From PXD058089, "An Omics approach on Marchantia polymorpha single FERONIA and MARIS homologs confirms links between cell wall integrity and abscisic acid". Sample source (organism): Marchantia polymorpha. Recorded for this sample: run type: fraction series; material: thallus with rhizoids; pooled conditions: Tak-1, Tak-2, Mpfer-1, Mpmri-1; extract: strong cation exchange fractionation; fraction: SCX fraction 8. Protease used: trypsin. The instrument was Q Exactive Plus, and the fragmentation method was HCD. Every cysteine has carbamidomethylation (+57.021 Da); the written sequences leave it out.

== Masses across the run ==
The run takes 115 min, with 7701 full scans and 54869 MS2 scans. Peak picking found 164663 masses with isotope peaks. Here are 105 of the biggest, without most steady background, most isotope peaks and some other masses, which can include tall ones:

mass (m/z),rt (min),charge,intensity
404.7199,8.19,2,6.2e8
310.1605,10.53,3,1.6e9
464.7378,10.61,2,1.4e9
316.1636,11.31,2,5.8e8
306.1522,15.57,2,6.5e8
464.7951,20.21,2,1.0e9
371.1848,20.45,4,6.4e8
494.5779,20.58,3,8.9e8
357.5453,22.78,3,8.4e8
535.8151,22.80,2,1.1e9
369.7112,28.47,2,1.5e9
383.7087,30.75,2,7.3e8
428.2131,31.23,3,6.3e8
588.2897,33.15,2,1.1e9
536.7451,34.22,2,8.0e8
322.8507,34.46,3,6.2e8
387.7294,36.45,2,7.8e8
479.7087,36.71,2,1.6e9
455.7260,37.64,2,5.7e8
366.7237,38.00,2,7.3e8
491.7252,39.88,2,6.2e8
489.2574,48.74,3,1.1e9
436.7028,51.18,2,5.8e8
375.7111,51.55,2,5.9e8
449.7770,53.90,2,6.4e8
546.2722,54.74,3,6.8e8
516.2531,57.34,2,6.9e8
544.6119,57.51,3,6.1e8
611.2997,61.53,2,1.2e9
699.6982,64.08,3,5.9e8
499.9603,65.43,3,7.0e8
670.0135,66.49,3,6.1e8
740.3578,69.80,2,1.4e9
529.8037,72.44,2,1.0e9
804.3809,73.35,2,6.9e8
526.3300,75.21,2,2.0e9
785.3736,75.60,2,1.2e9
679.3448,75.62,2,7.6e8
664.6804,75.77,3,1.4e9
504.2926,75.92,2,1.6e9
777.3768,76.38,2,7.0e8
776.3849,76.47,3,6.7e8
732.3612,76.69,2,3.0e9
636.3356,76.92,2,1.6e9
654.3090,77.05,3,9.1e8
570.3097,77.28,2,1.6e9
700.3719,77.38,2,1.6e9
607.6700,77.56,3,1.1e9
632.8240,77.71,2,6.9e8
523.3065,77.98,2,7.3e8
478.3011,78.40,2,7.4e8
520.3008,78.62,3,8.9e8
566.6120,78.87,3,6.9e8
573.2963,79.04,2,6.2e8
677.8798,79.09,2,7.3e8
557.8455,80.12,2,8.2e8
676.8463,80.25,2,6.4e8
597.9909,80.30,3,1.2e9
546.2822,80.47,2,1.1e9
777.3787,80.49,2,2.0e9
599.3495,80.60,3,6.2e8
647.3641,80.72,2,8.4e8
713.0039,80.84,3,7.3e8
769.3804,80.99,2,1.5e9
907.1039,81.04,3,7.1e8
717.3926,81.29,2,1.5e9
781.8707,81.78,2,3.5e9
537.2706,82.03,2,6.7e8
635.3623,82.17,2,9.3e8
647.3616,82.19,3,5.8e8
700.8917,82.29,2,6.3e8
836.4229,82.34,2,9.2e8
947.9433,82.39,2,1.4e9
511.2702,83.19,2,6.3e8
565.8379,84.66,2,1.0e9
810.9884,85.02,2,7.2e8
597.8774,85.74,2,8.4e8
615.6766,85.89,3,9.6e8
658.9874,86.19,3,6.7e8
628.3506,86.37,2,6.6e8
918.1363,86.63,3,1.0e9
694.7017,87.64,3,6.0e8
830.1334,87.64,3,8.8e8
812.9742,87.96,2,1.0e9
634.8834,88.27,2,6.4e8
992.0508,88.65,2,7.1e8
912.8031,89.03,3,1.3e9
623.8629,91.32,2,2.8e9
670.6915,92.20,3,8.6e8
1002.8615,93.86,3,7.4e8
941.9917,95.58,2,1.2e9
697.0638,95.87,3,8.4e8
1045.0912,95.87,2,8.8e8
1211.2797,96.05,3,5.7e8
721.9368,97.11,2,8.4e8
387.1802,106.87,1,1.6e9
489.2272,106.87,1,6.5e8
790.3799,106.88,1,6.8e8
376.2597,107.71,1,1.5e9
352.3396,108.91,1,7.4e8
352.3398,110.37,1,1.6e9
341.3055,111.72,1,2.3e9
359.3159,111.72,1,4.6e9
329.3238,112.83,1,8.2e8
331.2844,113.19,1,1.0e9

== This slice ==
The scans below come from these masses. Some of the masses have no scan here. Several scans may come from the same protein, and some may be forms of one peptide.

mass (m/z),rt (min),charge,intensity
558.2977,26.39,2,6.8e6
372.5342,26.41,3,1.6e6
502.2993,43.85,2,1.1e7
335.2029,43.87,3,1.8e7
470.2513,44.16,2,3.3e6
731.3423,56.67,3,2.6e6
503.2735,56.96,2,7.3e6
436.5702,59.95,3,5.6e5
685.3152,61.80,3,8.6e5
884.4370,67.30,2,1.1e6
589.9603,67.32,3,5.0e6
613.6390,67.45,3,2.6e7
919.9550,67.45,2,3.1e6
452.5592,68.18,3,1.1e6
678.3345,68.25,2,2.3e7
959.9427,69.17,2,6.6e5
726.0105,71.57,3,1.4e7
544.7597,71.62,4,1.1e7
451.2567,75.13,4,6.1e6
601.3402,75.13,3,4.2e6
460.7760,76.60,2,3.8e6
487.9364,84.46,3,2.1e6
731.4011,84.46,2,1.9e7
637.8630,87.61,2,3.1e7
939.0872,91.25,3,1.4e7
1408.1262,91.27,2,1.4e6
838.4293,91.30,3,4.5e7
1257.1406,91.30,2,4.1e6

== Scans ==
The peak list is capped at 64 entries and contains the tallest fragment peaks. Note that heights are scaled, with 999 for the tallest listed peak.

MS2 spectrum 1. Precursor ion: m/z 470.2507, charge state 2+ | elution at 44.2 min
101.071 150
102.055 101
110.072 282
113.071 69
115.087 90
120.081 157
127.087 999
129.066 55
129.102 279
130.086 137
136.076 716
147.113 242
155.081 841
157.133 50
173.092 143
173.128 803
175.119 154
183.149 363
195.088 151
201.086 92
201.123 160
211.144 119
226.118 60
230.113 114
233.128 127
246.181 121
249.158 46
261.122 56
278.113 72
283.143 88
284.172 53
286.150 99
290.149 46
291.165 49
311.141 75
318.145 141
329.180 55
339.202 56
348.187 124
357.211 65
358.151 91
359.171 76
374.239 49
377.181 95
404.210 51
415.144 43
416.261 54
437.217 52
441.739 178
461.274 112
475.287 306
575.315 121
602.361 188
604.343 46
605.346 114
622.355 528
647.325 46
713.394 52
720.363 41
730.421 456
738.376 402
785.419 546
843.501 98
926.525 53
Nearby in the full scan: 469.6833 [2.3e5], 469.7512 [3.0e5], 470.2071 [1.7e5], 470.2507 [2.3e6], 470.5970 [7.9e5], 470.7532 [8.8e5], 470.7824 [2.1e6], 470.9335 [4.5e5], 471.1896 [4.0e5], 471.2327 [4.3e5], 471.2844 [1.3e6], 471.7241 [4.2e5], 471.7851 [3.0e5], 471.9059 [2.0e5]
Fragment ions: a2 = 127.087, b2 = 155.081, imm Y = 136.076, y6 = 785.419, y5 = 622.355, y4 = 475.287, y1-H2O = 129.102, y1 = 147.113, y7^2+ = 441.739, imm F = 120.081, imm Q = 101.071, b3 = 318.145, y1-NH3 = 130.086, internal-PY-CO = 233.128, y2 = 246.181, internal-TQ = 230.113, internal-FTQ = 377.181, internal-YF-CO = 283.143, internal-FTQ-H2O = 359.171, internal-YF = 311.141, y3-NH3 = 357.211, internal-PY = 261.122, internal-TQV = 329.180, y3 = 374.239, a3 = 290.149, y5-H2O = 604.343
Candidate: GPYFTQVK [99%]
Likely interfering peptide: SLYNLGGSK/2 at m/z 469.75, with b2 = 201.123, y3 = 291.165, y4 = 348.187, y5 = 461.274, y6 = 575.315, y7 = 738.376

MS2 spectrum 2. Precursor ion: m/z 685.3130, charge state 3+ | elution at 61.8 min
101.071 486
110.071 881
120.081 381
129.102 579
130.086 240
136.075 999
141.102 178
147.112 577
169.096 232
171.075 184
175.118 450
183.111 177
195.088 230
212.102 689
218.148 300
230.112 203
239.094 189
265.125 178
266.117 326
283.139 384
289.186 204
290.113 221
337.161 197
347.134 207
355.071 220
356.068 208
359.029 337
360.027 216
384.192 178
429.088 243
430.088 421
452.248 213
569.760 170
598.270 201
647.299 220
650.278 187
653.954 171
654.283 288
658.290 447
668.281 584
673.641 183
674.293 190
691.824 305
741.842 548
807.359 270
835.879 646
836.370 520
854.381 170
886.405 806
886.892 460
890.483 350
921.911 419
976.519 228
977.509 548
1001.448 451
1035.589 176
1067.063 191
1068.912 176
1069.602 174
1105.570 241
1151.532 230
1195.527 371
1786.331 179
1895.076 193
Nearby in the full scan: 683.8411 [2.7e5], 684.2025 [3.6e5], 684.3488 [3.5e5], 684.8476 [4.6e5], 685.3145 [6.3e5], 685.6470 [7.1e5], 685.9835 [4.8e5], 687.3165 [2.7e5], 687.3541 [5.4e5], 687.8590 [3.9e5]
Fragment ions: imm Y = 136.075, imm H = 110.071, y17^2+ = 886.405, b2 = 212.102, y16^2+ = 835.879, y1-H2O = 129.102, y1 = 147.112, y14^2+ = 741.842, y8-H2O = 836.370, y9 = 1001.448, b13^2+ = 658.290, y18^2+ = 921.911, b3 = 283.139, imm F = 120.081, y11 = 1195.527, b3-NH3 = 266.117, y2 = 218.148, y15^2+ = 807.359, y1-NH3 = 130.086, internal-PA = 169.096, internal-GH = 195.088, internal-TGM = 290.113, y19^3+ = 647.299, y4 = 452.248, y3 = 289.186, internal-ATG = 230.112, y11^2+ = 598.270, b3-H2O = 265.125, internal-PA-CO = 141.102, b4 = 384.192, y10^2+ = 569.760, y8 = 854.381
Candidate: NPATGMTSVGHFDSAEYAAK [99%]

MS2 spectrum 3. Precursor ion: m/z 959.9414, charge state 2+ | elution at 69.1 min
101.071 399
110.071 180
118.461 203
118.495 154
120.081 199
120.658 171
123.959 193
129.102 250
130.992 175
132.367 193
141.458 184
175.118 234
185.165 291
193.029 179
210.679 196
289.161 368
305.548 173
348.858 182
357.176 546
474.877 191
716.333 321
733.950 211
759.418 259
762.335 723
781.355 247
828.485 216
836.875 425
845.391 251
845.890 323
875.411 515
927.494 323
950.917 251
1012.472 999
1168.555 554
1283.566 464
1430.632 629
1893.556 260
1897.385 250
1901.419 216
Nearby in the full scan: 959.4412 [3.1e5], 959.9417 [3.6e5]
Fragment ions: y8 = 1012.472, y6 = 762.335, y10 = 1168.555, b3 = 357.176, y7 = 875.411, y14-NH3^2+ = 836.875, imm Q = 101.071, y2 = 289.161, y14^2+ 13C = 845.890, y14^2+ = 845.391, precursor-NH3^2+ = 950.917, y13^2+ = 781.355, y1 = 175.118, imm F = 120.081, imm H = 110.071
Candidate: IDQMFDGVHINETENR at M+1 [99%]

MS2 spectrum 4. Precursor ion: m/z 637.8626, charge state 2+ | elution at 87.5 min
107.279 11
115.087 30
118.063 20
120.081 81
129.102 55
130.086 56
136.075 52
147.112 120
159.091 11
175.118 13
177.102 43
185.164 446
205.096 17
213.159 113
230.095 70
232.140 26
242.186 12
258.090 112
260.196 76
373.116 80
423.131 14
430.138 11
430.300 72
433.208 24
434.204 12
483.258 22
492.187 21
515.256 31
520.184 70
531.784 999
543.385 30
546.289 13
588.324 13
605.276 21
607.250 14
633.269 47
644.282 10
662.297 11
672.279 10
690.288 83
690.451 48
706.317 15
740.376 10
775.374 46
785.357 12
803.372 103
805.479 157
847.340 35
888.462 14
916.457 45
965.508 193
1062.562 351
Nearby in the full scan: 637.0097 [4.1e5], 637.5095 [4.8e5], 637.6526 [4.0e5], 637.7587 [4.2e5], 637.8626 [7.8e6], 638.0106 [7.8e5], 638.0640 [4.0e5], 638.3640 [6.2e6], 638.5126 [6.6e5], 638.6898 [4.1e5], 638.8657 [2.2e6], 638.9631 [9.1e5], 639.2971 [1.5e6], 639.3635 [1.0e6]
Fragment ions: y9^2+ = 531.784, a2 = 185.164, y9 = 1062.562, y8 = 965.508, y7 = 805.479, y1 = 147.112, b2 = 213.159, internal-PC = 258.090, internal-PCDFIG = 690.288, imm F = 120.081, internal-PCD = 373.116, y2 = 260.196, y4 = 430.300, internal-PCDF = 520.184, internal-PC-CO = 230.095, y1-NH3 = 130.086, y1-H2O = 129.102, y6 = 690.451, internal-PCDFI = 633.269, y5 = 543.385, internal-DFIG = 433.208, y8^2+ = 483.258, internal-CDF = 423.131, y10^2+ = 588.324, y2-H2O = 242.186
Candidate: VIPCDFIGIIK [99%]

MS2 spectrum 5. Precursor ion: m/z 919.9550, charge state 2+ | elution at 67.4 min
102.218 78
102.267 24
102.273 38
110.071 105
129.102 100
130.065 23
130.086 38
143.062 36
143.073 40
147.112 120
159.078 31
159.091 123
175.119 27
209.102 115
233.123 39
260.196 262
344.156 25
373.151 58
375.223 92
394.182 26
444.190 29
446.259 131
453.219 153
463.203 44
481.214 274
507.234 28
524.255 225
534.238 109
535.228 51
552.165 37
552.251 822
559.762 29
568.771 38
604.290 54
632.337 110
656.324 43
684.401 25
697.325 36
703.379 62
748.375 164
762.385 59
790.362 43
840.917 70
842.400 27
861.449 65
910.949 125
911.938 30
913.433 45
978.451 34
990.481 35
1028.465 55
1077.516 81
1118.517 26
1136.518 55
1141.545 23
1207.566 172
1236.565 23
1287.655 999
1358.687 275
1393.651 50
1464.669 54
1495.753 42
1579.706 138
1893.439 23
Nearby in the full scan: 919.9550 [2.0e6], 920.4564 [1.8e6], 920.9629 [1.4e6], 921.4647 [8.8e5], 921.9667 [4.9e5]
Fragment ions: y12 = 1287.655, b6 = 552.251, y13 = 1358.687, b5 = 481.214, y2 = 260.196, a6 = 524.255, b13 = 1207.566, y14^2+ = 748.375, a5 = 453.219, b16 = 1579.706, y4 = 446.259, precursor-H2O^2+ = 910.949, imm W = 159.091, y1 = 147.112, internal-HA = 209.102, y5 = 632.337, b6-H2O = 534.238, imm H = 110.071, y1-H2O = 129.102, y3 = 375.223, y10 = 1077.516, y16^2+ = 840.917, y8 = 861.449, y6 = 703.379, b8 = 762.385, internal-WAD = 373.151, b12 = 1136.518, b15 = 1464.669, b13^2+ = 604.290, b6-NH3 = 535.228, b14 = 1393.651, b5-H2O = 463.203, b16^2+ = 790.362, y14 = 1495.753, b12^2+ = 568.771, y1-NH3 = 130.086, b14^2+ = 697.325, y9 = 990.481, b10 = 978.451, b2 = 159.078, b12-H2O^2+ = 559.762, internal-GQHA = 394.182, b12-H2O = 1118.517, b4 = 344.156
Candidate: ASGQHAPISESAAWADLK [99%]

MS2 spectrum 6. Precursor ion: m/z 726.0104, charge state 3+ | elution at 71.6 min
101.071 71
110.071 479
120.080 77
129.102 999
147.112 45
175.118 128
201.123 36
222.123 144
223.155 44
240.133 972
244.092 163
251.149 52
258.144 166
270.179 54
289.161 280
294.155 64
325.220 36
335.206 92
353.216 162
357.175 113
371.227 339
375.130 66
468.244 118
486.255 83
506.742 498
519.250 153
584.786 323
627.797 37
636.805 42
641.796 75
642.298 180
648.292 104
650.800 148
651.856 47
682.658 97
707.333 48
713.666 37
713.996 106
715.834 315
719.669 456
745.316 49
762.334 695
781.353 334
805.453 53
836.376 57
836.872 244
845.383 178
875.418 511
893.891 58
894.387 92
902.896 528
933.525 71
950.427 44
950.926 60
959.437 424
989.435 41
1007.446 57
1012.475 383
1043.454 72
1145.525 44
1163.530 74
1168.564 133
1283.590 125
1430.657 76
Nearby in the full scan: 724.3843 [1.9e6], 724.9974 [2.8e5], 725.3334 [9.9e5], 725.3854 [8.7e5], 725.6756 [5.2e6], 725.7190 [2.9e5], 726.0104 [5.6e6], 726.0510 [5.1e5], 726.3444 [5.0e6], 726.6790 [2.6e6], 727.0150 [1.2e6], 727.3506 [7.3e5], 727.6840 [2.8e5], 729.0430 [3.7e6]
Fragment ions: b2-H2O = 240.133, y6 = 762.334, y15^2+ = 902.896, y7 = 875.418, y8^2+ = 506.742, imm H = 110.071, precursor-H2O^3+ = 719.669, y16^2+ = 959.437, y8 = 1012.475, b3 = 371.227, y13^2+ = 781.353, y10^2+ = 584.786, y12^2+ = 715.834, y2 = 289.161, y14-NH3^2+ = 836.872, y11^2+ = 642.298, y14^2+ = 845.383, b2 = 258.144, internal-DQ = 244.092, b3-H2O = 353.216, y4 = 519.250, b11^2+ = 650.800, y10 = 1168.564, y1 = 175.118, y11 = 1283.590, b4-H2O = 468.244, internal-IDQ = 357.175, y5 = 648.292, y17^3+ = 682.658, y15-NH3^2+ = 894.387, b4 = 486.255, imm F = 120.080, y12 = 1430.657, b11-H2O^2+ = 641.796, b10 = 1163.530, imm Q = 101.071, internal-DQM = 375.130, internal-GVH = 294.155, y16-NH3^2+ = 950.926, y15-H2O^2+ = 893.891, y14-H2O^2+ = 836.376, b8 = 1007.446, internal-HI = 251.149, b10-H2O = 1145.525, internal-HI-CO = 223.155, y16-H2O^2+ = 950.427, b8-H2O = 989.435
Candidate: EKIDQMFDGVHINETENR at M+1 [99%]

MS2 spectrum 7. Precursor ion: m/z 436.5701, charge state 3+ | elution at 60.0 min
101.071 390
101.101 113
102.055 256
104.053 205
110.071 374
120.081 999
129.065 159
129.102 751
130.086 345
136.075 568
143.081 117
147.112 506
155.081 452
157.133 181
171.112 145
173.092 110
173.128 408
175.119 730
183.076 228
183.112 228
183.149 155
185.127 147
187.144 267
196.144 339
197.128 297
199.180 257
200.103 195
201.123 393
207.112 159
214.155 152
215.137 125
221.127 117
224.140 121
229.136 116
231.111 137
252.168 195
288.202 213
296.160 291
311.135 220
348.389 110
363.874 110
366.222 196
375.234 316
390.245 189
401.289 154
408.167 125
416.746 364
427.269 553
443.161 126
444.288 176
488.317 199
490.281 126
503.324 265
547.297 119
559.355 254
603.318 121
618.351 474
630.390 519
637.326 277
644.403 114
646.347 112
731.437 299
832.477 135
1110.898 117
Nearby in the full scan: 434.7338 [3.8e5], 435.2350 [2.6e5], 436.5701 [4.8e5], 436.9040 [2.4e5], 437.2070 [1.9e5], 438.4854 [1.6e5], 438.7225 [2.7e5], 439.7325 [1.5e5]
Fragment ions: imm F = 120.081, y1 = 175.119, y5 = 618.351, imm Q = 101.071, y7^2+ = 416.746, y6 = 731.437, y4 = 503.324, a1 = 102.055, b2-H2O = 183.076, b3-H2O = 311.135, y6^2+ = 366.222, y4^2+ = 252.168, y3 = 390.245, y7 = 832.477, y8^2+ = 490.281, a2 = 173.092
Candidate: EAQFTLDISKR [99%]

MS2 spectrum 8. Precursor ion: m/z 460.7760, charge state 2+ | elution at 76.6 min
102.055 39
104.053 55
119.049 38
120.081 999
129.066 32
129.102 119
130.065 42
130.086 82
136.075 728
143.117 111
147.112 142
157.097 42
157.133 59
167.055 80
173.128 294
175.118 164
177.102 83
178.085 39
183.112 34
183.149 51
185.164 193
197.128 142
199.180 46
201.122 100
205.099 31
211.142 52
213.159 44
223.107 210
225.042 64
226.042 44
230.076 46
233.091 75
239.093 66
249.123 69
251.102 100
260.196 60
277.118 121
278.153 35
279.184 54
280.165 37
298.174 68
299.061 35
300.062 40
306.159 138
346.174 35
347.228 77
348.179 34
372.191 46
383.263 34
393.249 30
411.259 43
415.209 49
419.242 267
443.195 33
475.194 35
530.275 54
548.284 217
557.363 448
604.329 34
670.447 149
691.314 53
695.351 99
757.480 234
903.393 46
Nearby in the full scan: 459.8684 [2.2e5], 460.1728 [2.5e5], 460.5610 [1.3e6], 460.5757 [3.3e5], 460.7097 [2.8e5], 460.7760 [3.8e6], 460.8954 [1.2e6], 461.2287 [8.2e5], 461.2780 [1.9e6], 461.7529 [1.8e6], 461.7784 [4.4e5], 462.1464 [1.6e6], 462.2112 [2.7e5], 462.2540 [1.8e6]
Fragment ions: imm Y = 136.075, y5 = 557.363, y7 = 757.480, a2 = 223.107, y6 = 670.447, y1 = 147.112, y1-H2O = 129.102, b2 = 251.102, y1-NH3 = 130.086, y3 = 347.228, b2-H2O = 233.091, internal-SLP = 298.174, y2 = 260.196, y5^2+ = 279.184, internal-SLPL = 411.259, internal-SLP-H2O = 280.165, b3-H2O = 346.174
Candidate: YSLPLSLK [99%]

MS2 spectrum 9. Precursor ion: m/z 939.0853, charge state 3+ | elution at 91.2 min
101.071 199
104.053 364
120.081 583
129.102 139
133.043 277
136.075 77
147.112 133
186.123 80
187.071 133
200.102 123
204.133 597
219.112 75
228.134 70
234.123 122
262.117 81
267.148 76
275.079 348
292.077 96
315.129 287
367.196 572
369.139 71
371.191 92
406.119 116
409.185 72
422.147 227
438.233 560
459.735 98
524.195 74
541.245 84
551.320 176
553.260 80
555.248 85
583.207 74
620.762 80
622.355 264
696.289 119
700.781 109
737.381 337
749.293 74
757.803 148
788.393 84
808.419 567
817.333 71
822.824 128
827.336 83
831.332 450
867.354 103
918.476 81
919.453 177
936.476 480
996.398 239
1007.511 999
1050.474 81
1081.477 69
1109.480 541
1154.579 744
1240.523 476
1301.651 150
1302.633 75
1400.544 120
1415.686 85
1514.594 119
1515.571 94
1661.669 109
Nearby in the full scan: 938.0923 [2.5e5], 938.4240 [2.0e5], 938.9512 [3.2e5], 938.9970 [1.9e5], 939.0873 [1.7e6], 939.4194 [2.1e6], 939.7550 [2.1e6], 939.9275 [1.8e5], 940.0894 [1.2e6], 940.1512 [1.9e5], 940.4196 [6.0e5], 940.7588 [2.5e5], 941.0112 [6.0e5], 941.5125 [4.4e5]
Fragment ions: y10 = 1007.511, y11 = 1154.579, y2 = 204.133, imm F = 120.081, y3 = 367.196, y8 = 808.419, y4 = 438.233, b10 = 1109.480, y9 = 936.476, b11 = 1240.523, b14^2+ = 831.332, imm M = 104.053, internal-CN = 275.079, y7 = 737.381, b3 = 315.129, imm C(cam) = 133.043, y6 = 622.355, b9 = 996.398, internal-CNF = 422.147, imm Q = 101.071, y9-NH3 = 919.453, y5 = 551.320, y12 = 1301.651, b13^2+ = 757.803, y1-H2O = 129.102, y1 = 147.112, b2 = 187.071, b14-NH3^2+ = 822.824, internal-AQ = 200.102, internal-NF-CO = 234.123, b12 = 1400.544, b13 = 1514.594, internal-MCN = 406.119, b12^2+ = 700.781, b14 = 1661.669, b8 = 867.354, y9-H2O^2+ = 459.735, internal-MC = 292.077, internal-ADAL = 371.191, b10^2+ = 555.248, y13 = 1415.686, internal-NF = 262.117, y2-H2O = 186.123, b11^2+ = 620.762, imm Y = 136.075, internal-FA = 219.112, b13-NH3^2+ = 749.293, internal-NFF = 409.185, internal-QV = 228.134
Candidate: GEQVSNHDELMCNFFAQADALAYGK [99%]

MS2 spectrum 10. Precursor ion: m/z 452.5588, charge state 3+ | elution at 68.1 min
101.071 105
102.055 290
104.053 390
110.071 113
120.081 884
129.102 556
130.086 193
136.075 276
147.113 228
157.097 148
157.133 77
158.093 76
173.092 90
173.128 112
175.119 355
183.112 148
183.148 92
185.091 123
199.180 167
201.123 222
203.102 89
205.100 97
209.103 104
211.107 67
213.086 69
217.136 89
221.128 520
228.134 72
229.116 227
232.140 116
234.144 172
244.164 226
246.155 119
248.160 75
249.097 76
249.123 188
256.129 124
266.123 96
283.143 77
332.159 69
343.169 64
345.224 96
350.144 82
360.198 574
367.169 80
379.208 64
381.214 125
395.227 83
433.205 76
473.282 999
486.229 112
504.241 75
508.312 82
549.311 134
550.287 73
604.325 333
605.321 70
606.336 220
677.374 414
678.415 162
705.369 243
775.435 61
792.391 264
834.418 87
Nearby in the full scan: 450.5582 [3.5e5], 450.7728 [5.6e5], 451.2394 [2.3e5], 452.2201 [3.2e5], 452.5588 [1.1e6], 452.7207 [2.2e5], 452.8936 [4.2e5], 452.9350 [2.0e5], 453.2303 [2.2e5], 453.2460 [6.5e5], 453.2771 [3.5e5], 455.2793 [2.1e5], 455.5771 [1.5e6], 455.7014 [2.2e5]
Fragment ions: y4 = 473.282, imm F = 120.081, y3 = 360.198, a2 = 221.128, imm M = 104.053, y1 = 175.119, y5 = 604.325, imm E = 102.055, y6 = 705.369, b2 = 249.123, internal-TT-H2O = 185.091, y2 = 246.155, internal-TA = 173.092, internal-TT = 203.102, y7 = 834.418, b4-H2O = 433.205, y1-NH3 = 158.093, b5-H2O = 504.241, internal-LN = 228.134, b3-H2O = 332.159, y3-NH3 = 343.169
Candidate: TFTTAETMLNAR [99%]

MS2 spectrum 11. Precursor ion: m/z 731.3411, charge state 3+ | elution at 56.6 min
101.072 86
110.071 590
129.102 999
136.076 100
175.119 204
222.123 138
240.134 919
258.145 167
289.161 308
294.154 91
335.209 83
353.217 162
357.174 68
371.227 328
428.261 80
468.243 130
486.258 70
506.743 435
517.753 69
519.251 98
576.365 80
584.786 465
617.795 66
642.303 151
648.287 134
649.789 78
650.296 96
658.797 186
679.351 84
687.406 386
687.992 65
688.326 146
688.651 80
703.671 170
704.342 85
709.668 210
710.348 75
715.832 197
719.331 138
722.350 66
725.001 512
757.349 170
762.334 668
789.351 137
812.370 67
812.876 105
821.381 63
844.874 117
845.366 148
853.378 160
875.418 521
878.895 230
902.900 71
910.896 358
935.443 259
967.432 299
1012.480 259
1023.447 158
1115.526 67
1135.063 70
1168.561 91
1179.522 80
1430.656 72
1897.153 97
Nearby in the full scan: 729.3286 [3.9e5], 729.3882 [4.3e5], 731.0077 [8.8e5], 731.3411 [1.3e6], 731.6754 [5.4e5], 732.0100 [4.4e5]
Fragment ions: b2-H2O = 240.134, y6 = 762.334, imm H = 110.071, y7 = 875.418, precursor-H2O^3+ = 725.001, y10^2+ = 584.786, y8^2+ = 506.743, y15^2+ = 910.896, b3 = 371.227, y2 = 289.161, y16^2+ = 967.432, y8 = 1012.480, y16-CH4SO^2+ = 935.443, b15-NH3^2+ = 878.895, precursor-CH4SO^3+ = 709.668, y1 = 175.119, y12^2+ = 715.832, b11^2+ = 658.797, y13-CH4SO^2+ = 757.349, b2 = 258.145, b3-H2O = 353.217, y14^2+ = 853.378, b8 = 1023.447, y11^2+ = 642.303, y17^3+ 13C = 688.326, y13^2+ = 789.351, y5 = 648.287, b4-H2O = 468.243, y14-NH3^2+ = 844.874, y4 = 519.251, b11-NH3^2+ = 650.296, internal-GVH = 294.154, y10 = 1168.561, imm Q = 101.072, b10 = 1179.522, b11-H2O^2+ = 649.789, y12 = 1430.656, b4 = 486.258, internal-IDQ = 357.174, b10-CH4SO = 1115.526, y17^3+ = 687.992, y14-CH4SO^2+ = 821.381
Candidate: EKIDQM[Oxidation]FDGVHINETENR at M+1 [99%]

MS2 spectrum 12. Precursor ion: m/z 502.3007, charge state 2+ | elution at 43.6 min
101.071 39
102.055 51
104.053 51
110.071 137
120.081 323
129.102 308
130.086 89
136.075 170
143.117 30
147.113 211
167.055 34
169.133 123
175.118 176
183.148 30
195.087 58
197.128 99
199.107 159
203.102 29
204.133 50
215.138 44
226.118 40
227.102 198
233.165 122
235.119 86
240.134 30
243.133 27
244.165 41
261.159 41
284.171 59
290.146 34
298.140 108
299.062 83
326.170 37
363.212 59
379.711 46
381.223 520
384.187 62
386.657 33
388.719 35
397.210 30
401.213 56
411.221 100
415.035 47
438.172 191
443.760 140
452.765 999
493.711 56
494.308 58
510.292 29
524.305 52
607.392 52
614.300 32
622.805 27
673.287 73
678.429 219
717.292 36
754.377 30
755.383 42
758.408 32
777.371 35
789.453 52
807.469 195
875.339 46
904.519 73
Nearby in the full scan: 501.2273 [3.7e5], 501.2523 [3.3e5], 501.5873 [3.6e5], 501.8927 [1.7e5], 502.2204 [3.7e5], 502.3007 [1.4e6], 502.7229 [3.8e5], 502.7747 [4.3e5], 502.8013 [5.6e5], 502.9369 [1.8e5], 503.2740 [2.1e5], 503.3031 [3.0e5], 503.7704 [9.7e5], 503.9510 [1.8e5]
Fragment ions: y8^2+ = 452.765, y3 = 381.223, y1-H2O = 129.102, y6 = 678.429, y1 = 147.113, internal-PE = 227.102, y7 = 807.469, internal-PE-CO = 199.107, y8-H2O^2+ = 443.760, imm H = 110.071, a2 = 169.133, internal-PEA = 298.140, internal-PEAL = 411.221, b2 = 197.128, y1-NH3 = 130.086, internal-PH = 235.119, y8 = 904.519, y2 = 284.171, y3-H2O = 363.212, y4 = 494.308, y7-H2O = 789.453, internal-PEALI = 524.305, y5 = 607.392, imm E = 102.055, b3 = 326.170, b4 = 397.210, b5 = 510.292
Candidate: VPEALIPHK [99%]

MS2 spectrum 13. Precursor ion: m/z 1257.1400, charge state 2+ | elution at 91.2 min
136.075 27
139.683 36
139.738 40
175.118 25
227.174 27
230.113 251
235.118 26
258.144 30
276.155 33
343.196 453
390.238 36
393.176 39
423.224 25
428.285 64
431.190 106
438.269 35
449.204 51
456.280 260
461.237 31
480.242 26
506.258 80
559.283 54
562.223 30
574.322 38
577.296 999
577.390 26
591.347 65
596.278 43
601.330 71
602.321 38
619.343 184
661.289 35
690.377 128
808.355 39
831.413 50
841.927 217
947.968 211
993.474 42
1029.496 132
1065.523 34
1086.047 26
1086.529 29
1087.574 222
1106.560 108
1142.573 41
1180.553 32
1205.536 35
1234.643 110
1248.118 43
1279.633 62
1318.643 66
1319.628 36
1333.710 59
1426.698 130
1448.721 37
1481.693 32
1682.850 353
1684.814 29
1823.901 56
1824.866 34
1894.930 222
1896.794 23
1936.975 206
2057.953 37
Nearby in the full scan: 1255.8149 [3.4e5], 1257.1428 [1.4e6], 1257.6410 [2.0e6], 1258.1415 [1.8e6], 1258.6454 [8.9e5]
Fragment ions: y5 = 577.296, b3 = 343.196, y15 = 1682.850, b4 = 456.280, b2 = 230.113, y17 = 1894.930, y10 = 1087.574, y15^2+ = 841.927, y17^2+ = 947.968, b17 = 1936.975, b5 = 619.343, y18^2+ = 1029.496, b12 = 1426.698, y6 = 690.377, y11 = 1234.643, internal-PGFE = 431.190, b5-H2O = 601.330, a5 = 591.347, a4 = 428.285, b11 = 1279.633, y12 = 1333.710, b16 = 1823.901, y5-H2O = 559.283, b7 = 831.413, precursor-H2O^2+ = 1248.118, internal-PHDVF = 596.278, y20^2+ = 1142.573, b5-NH3 = 602.321, y13 = 1448.721, internal-LLY = 390.238, b4-H2O = 438.269, internal-PDPHDV = 661.289, b9 = 1065.523, y2 = 276.155, b10 = 1180.553, internal-PDPHD = 562.223, y2-H2O = 258.144, imm Y = 136.075, internal-LL = 227.174, y19^2+ = 1086.047, y4 = 480.242, internal-PH = 235.118, y3 = 423.224
Candidate: TQLLYPDPHDVFPSNVLPGFEK [99%]

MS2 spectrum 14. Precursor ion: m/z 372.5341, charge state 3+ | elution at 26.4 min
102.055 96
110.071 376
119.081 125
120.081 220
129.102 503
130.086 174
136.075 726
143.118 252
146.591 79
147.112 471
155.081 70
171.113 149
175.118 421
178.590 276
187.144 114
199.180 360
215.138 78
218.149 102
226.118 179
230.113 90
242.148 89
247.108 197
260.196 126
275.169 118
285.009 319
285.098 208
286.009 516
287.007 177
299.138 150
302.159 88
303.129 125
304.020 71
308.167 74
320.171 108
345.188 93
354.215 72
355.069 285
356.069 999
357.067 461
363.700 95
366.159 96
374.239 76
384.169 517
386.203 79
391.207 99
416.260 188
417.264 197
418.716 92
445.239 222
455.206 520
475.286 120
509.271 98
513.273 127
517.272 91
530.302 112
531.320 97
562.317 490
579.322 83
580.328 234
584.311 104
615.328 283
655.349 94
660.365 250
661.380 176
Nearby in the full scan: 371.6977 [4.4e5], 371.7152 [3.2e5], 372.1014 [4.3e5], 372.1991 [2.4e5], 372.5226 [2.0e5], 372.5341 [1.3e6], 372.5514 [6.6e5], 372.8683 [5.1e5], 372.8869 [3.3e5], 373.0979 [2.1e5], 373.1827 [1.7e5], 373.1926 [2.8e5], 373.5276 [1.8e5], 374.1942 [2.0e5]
Fragment ions: b4 = 455.206, b3 = 384.169, y1-H2O = 129.102, y5 = 562.317, y1 = 147.112, imm H = 110.071, b2 = 285.098, y6 = 661.380, y1-NH3 = 130.086, y2 = 260.196, internal-STN = 303.129, y4 = 475.286, b3-CH4SO = 320.171, b4-CH4SO = 391.207, b3-H2O = 366.159, y3 = 374.239
Candidate: HM[Oxidation]VAVSTNLK [99%]

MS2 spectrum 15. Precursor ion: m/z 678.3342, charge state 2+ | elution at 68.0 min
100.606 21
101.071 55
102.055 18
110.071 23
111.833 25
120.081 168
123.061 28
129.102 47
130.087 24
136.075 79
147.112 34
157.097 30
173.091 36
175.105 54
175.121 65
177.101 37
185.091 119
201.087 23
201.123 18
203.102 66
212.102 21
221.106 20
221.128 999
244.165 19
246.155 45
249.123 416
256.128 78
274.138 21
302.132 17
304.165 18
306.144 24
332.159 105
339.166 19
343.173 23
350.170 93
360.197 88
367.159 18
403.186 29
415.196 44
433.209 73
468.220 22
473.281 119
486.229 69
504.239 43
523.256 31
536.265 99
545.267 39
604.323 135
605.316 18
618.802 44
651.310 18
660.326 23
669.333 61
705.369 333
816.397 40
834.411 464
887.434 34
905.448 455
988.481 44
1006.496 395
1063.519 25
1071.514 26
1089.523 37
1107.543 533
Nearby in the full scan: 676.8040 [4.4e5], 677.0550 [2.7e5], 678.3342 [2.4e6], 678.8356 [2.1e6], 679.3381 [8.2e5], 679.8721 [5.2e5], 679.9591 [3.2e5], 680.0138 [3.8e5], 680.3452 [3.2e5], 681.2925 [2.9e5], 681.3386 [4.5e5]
The same neutral mass as scan 10, in a different charge state and at about the same time. Recurring here: that scan's b2, y1, y2, y3, y4, y5, y6 and y7.
Fragment ions: a2 = 221.128, y10 = 1107.543, y7 = 834.411, y8 = 905.448, b2 = 249.123, y9 = 1006.496, y6 = 705.369, imm F = 120.081, y5 = 604.323, internal-TT-H2O = 185.091, y4 = 473.281, b3-H2O = 332.159, b3 = 350.170, y3 = 360.197, internal-TTA-H2O = 256.128, b4-H2O = 433.209, internal-TT = 203.102, y1 = 175.121, precursor-H2O^2+ = 669.333, y2 = 246.155, y9-H2O = 988.481, y11-H2O^2+ = 618.802, b5-H2O = 504.239, y7-H2O = 816.397, y10-H2O^2+ = 545.267, y10-H2O = 1089.523, internal-TA = 173.091, y8-H2O = 887.434, y3-NH3 = 343.173, internal-AE = 201.087, internal-TTA = 274.138, imm E = 102.055, internal-TAE = 302.132
Candidate: TFTTAETMLNAR [99%]

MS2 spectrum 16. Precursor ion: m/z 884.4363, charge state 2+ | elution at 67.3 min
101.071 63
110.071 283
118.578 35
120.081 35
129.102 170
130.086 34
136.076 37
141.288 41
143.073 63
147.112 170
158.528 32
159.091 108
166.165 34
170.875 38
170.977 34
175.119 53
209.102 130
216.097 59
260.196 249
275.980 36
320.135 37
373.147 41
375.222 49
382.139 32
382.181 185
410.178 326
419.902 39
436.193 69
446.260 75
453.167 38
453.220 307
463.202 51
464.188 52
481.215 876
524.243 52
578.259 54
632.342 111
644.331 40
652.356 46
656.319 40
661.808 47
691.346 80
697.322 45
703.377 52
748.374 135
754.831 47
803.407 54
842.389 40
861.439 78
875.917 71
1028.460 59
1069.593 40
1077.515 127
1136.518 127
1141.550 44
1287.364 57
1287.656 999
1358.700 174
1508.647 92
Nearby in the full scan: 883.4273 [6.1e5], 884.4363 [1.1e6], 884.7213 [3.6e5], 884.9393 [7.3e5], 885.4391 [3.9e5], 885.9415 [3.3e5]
Relative to scan 5, the neutral mass is about 71.04 Da lighter. Shared peaks include that scan's y4, y5, y6, y8, y10, y12, y13 and y14^2+. Shifted by that mass, divided by the ion's charge: that scan's b5 to 410.178 (b4 here), b6 to 481.215 (b5 here), b8 to 691.346 (b7 here), b13 to 1136.518 (b12 here), b14^2+ to 661.808 (b13^2+ here).
Fragment ions: y12 = 1287.656, b5 = 481.215, b4 = 410.178, a5 = 453.220, imm H = 110.071, y2 = 260.196, a4 = 382.181, y13 = 1358.700, y1-H2O = 129.102, y1 = 147.112, y14^2+ = 748.374, internal-HA = 209.102, b12 = 1136.518, y10 = 1077.515, y5 = 632.342, imm W = 159.091, b15 = 1508.647, b7 = 691.346, y8 = 861.439, y4 = 446.260, precursor-NH3^2+ = 875.917, imm Q = 101.071, b6 = 578.259, y15-H2O^2+ = 803.407, b11-H2O^2+ = 524.243, b5-NH3 = 464.188, y6 = 703.377, b5-H2O = 463.202, y3 = 375.222, b13^2+ = 661.808, b15^2+ = 754.831, b14^2+ = 697.322, internal-WAD = 373.147, y12^2+ = 644.331, y1-NH3 = 130.086
Candidate: SGQHAPISESAAWADLK [99%]

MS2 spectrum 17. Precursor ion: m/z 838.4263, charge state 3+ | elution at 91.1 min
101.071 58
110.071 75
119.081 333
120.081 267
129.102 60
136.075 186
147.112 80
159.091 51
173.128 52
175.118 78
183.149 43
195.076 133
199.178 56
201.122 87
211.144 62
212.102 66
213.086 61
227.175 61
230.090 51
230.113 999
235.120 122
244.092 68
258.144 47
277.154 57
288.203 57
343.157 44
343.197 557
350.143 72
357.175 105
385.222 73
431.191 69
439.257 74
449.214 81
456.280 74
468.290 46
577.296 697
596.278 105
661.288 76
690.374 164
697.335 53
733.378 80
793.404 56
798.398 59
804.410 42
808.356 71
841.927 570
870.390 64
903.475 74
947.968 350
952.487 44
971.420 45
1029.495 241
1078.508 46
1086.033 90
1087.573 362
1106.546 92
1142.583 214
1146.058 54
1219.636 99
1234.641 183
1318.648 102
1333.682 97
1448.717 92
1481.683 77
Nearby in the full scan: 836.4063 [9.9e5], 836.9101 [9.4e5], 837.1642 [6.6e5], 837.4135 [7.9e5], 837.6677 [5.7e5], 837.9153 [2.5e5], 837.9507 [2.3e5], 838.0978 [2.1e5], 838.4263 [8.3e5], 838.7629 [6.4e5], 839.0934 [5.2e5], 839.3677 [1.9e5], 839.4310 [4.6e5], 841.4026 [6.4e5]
The same neutral mass as scan 13, in a different charge state and at about the same time. The peaks in common include that scan's y6, y10, y11, y15^2+, y17^2+, y18^2+, y19^2+ and y20^2+.
Fragment ions: b2 = 230.113, y5 = 577.296, y15^2+ = 841.927, b3 = 343.197, y10 = 1087.573, y17^2+ = 947.968, imm F = 120.081, y18^2+ = 1029.495, y20^2+ = 1142.583, imm Y = 136.075, y11 = 1234.641, y6 = 690.374, internal-PH = 235.120, internal-PHDVF = 596.278, y19^2+ = 1086.033, internal-PHDV = 449.214, y1 = 147.112, internal-PDPHDV = 661.288, imm H = 110.071, b4 = 456.280, b4-NH3 = 439.257, internal-DPH = 350.143, internal-PGFE = 431.191, b2-H2O = 212.102, internal-LP = 211.144, b2-NH3 = 213.086, internal-LL = 227.175, y1-H2O = 129.102, imm Q = 101.071, internal-LY = 277.154, y14^2+ = 793.404, internal-LL-CO = 199.178, y2-H2O = 258.144, internal-LP-CO = 183.149
Candidate: TQLLYPDPHDVFPSNVLPGFEK [99%]

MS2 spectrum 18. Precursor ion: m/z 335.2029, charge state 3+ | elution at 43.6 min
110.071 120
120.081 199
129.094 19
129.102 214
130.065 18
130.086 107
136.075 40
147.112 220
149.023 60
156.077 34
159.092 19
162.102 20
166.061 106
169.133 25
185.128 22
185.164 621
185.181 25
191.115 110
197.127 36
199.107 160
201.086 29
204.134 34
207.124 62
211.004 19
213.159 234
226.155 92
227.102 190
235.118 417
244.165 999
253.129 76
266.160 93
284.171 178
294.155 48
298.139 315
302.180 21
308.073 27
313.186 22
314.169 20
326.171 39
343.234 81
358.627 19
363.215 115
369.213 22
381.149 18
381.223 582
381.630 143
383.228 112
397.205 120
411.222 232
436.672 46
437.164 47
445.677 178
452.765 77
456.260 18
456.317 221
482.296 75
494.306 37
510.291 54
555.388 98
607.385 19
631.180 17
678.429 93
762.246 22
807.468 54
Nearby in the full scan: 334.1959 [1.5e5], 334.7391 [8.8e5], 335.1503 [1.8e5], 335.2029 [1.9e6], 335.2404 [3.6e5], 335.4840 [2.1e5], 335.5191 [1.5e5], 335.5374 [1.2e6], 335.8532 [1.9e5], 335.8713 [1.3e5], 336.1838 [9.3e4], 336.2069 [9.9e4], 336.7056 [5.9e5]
Same neutral mass as scan 12, in a different charge state and at about the same time. The peaks in common include scan 12's y1, y2, y3, y4, y5, y6, y7 and y8^2+.
Fragment ions: y3 = 381.223, internal-PEA = 298.139, internal-PEAL = 411.222, y1 = 147.112, y1-H2O = 129.102, y2 = 284.171, b4 = 397.205, imm H = 110.071, y3-H2O = 363.215, y3^2+ = 191.115, y1-NH3 = 130.086, y6 = 678.429, y2-H2O = 266.160, y8^2+ = 452.765, a5 = 482.296, y7 = 807.468, b5 = 510.291, b3 = 326.171, y4 = 494.306, b2 = 197.127, a2 = 169.133, a4 = 369.213, y8^3+ = 302.180, internal-EAL = 314.169, y5 = 607.385
Candidate: VPEALIPHK [99%]

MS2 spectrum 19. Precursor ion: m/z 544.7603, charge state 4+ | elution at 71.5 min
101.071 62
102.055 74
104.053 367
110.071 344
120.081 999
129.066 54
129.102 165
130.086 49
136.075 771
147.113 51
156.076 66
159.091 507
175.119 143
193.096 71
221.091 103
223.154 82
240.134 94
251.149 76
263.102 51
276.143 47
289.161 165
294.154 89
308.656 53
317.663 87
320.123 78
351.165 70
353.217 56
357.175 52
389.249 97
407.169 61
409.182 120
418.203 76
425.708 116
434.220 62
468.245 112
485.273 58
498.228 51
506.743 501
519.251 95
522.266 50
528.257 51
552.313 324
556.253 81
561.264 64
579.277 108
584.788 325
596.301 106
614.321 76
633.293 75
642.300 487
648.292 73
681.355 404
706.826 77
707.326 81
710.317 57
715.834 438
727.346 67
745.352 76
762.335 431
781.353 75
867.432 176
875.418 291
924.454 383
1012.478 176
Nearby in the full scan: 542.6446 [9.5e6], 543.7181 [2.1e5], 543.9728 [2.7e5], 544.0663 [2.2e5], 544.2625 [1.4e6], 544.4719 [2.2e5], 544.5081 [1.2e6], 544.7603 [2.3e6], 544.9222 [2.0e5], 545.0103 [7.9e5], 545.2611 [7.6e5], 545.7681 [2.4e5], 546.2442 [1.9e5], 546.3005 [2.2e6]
Fragment ions: imm F = 120.081, y8^2+ = 506.743, y11^2+ = 642.300, y12^2+ = 715.834, y6 = 762.335, imm M = 104.053, imm H = 110.071, y10^2+ = 584.788, y7 = 875.418, y8 = 1012.478, y2 = 289.161, y1 = 175.119, internal-DGVH = 409.182, b4-H2O = 468.245, b5-H2O = 596.301, y4 = 519.251, b2-H2O = 240.134, internal-GVH = 294.154, internal-HI-CO = 223.154, y12-NH3^2+ = 707.326, internal-FDG = 320.123, y12-H2O^2+ = 706.826, internal-HI = 251.149, b6 = 745.352, y3 = 418.203, y13^2+ = 781.353, y11-H2O^2+ = 633.293, a1 = 102.055, y5 = 648.292, b6-H2O = 727.346, imm Q = 101.071, internal-KIDQ = 485.273, b3-H2O = 353.217, internal-IDQ = 357.175, internal-FD = 263.102, y8-NH3^2+ = 498.228
Candidate: EKIDQMFDGVHINETENR at M+1 [99%]

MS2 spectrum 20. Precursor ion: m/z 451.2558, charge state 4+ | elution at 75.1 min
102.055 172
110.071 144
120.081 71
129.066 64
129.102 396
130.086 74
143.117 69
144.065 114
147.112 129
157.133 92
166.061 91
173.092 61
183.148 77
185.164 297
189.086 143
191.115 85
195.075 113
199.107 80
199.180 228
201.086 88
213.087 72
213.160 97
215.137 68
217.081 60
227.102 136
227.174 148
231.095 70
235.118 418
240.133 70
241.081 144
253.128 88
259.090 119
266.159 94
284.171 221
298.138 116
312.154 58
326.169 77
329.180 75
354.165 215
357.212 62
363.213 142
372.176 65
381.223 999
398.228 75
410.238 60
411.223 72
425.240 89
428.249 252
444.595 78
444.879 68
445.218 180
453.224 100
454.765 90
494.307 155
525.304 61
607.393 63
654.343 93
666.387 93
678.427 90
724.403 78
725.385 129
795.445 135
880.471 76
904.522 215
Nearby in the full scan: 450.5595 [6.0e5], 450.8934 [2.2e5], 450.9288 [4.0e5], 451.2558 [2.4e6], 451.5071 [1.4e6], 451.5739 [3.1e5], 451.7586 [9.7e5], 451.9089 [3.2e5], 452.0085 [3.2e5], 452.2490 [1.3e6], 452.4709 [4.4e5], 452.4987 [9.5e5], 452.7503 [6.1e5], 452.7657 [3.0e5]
Compared with scan 18, this peptide measures about 798.41 Da heavier. Recurring here: scan 18's y1, y2, y3, y3^2+, y4, y5 and y6.
Fragment ions: y3 = 381.223, y1-H2O = 129.102, internal-VAEK = 428.249, y2 = 284.171, b3-H2O = 354.165, y8 = 904.522, a1 = 102.055, y4 = 494.307, b2-H2O = 241.081, imm H = 110.071, y3-H2O = 363.213, y1 = 147.112, b2 = 259.090, internal-PEA = 298.138, y2-H2O = 266.159, y12^2+ = 666.387, y6 = 678.427, y3^2+ = 191.115, y12^3+ = 444.595, internal-VPE = 326.169, b8-H2O = 880.471, internal-AEK = 329.180, y1-NH3 = 130.086, internal-PEAL = 411.223, a2 = 231.095, b3 = 372.176, y5 = 607.393, internal-EKV = 357.212
Candidate: EELVAEKVPEALIPHK [99%]

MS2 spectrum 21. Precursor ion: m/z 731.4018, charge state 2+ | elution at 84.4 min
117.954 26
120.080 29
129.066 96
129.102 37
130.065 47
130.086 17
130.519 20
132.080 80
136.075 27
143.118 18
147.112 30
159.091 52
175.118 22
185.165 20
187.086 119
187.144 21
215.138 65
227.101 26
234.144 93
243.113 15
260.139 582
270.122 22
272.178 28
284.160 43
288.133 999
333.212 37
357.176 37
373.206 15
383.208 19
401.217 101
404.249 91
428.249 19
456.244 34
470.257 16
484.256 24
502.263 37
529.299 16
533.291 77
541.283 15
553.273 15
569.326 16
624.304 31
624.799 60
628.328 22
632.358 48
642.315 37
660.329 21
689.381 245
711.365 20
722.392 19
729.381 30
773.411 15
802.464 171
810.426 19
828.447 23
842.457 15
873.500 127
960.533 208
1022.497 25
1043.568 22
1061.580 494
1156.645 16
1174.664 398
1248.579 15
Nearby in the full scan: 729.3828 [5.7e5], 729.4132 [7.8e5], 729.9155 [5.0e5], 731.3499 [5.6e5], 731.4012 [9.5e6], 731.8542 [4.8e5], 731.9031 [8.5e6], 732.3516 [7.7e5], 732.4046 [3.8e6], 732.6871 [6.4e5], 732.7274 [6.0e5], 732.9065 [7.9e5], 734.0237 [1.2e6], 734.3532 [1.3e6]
Fragment ions: b2 = 288.133, a2 = 260.139, y11 = 1061.580, y12 = 1174.664, y7 = 689.381, y10 = 960.533, y8 = 802.464, y9 = 873.500, b3 = 401.217, y2 = 234.144, y4 = 404.249, y5 = 533.291, internal-IT = 215.138, imm W = 159.091, y6 = 632.358, internal-GVEA = 357.176, b4 = 502.263, y1-H2O = 129.102, y3 = 333.212, y1 = 147.112, b4-H2O = 484.256, b2-H2O = 270.122, y11-H2O = 1043.568, internal-IT-CO = 187.144, b6 = 660.329, b3-H2O = 383.208, precursor-H2O^2+ = 722.392, y9-H2O^2+ = 428.249, y1-NH3 = 130.086, y12-H2O = 1156.645, b7 = 773.411, internal-ITSA = 373.206
Candidate: TWITSALGVEAVSK [99%]

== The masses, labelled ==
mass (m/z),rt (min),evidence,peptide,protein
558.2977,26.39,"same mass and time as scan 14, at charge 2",HM[Oxidation]VAVSTNLK,Glucose-6-phosphate isomerase (A0A176WKM1)
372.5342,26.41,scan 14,HM[Oxidation]VAVSTNLK,Glucose-6-phosphate isomerase (A0A176WKM1)
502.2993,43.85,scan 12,VPEALIPHK,Glucose-6-phosphate isomerase (A0A176WKM1)
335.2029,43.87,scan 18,VPEALIPHK,Glucose-6-phosphate isomerase (A0A176WKM1)
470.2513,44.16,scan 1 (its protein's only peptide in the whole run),GPYFTQVK,CAF17 C-terminal domain-containing protein (A0A176WJW9) (rests on one peptide)
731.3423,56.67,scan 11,EKIDQM[Oxidation]FDGVHINETENR at M+1,Glucose-6-phosphate isomerase (A0A176WKM1)
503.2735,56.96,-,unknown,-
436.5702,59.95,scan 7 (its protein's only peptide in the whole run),EAQFTLDISKR,Uncharacterized protein (A0A176VQX4) (rests on one peptide)
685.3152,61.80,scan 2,NPATGMTSVGHFDSAEYAAK,Protein N-terminal asparagine amidohydrolase (A0A176WKK6)
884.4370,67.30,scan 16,SGQHAPISESAAWADLK,Glucose-6-phosphate isomerase (A0A176WKM1)
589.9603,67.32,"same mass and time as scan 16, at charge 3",SGQHAPISESAAWADLK,Glucose-6-phosphate isomerase (A0A176WKM1)
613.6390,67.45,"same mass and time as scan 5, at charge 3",ASGQHAPISESAAWADLK,Glucose-6-phosphate isomerase (A0A176WKM1)
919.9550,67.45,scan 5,ASGQHAPISESAAWADLK,Glucose-6-phosphate isomerase (A0A176WKM1)
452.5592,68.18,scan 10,TFTTAETMLNAR,Glucose-6-phosphate isomerase (A0A176WKM1)
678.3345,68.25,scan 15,TFTTAETMLNAR,Glucose-6-phosphate isomerase (A0A176WKM1)
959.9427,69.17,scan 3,IDQMFDGVHINETENR at M+1,Glucose-6-phosphate isomerase (A0A176WKM1)
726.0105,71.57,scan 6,EKIDQMFDGVHINETENR at M+1,Glucose-6-phosphate isomerase (A0A176WKM1)
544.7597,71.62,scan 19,EKIDQMFDGVHINETENR at M+1,Glucose-6-phosphate isomerase (A0A176WKM1)
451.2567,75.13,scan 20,EELVAEKVPEALIPHK,Glucose-6-phosphate isomerase (A0A176WKM1)
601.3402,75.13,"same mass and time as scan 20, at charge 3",EELVAEKVPEALIPHK,Glucose-6-phosphate isomerase (A0A176WKM1)
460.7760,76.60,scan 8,YSLPLSLK,Protein N-terminal asparagine amidohydrolase (A0A176WKK6)
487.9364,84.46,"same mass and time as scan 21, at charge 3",TWITSALGVEAVSK,Glucose-6-phosphate isomerase (A0A176WKM1)
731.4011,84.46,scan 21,TWITSALGVEAVSK,Glucose-6-phosphate isomerase (A0A176WKM1)
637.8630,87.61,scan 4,VIPCDFIGIIK,Glucose-6-phosphate isomerase (A0A176WKM1)
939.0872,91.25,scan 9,GEQVSNHDELMCNFFAQADALAYGK,Glucose-6-phosphate isomerase (A0A176WKM1)
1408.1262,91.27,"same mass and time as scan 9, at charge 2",GEQVSNHDELMCNFFAQADALAYGK,Glucose-6-phosphate isomerase (A0A176WKM1)
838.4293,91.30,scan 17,TQLLYPDPHDVFPSNVLPGFEK,Glucose-6-phosphate isomerase (A0A176WKM1)
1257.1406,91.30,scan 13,TQLLYPDPHDVFPSNVLPGFEK,Glucose-6-phosphate isomerase (A0A176WKM1)

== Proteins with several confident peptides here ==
- Scans 2 and 8: 2 peptides of Protein N-terminal asparagine amidohydrolase (AXG93_2651s1110, A0A176WKK6). These scans cover residues 160-179 and 227-234 of its 410 residues.
- Scans 3, 4, 5, 6, 9, 10, 11, 12, 13, 14, 15, 16, 17, 18, 19, 20 and 21: 12 peptides of Glucose-6-phosphate isomerase (AXG93_4893s1020, A0A176WKM1). These scans cover residues 77-94, 153-170, 291-302, 306-329, 479-489, 498-522, 525-540 and 632-653 of its 653 residues.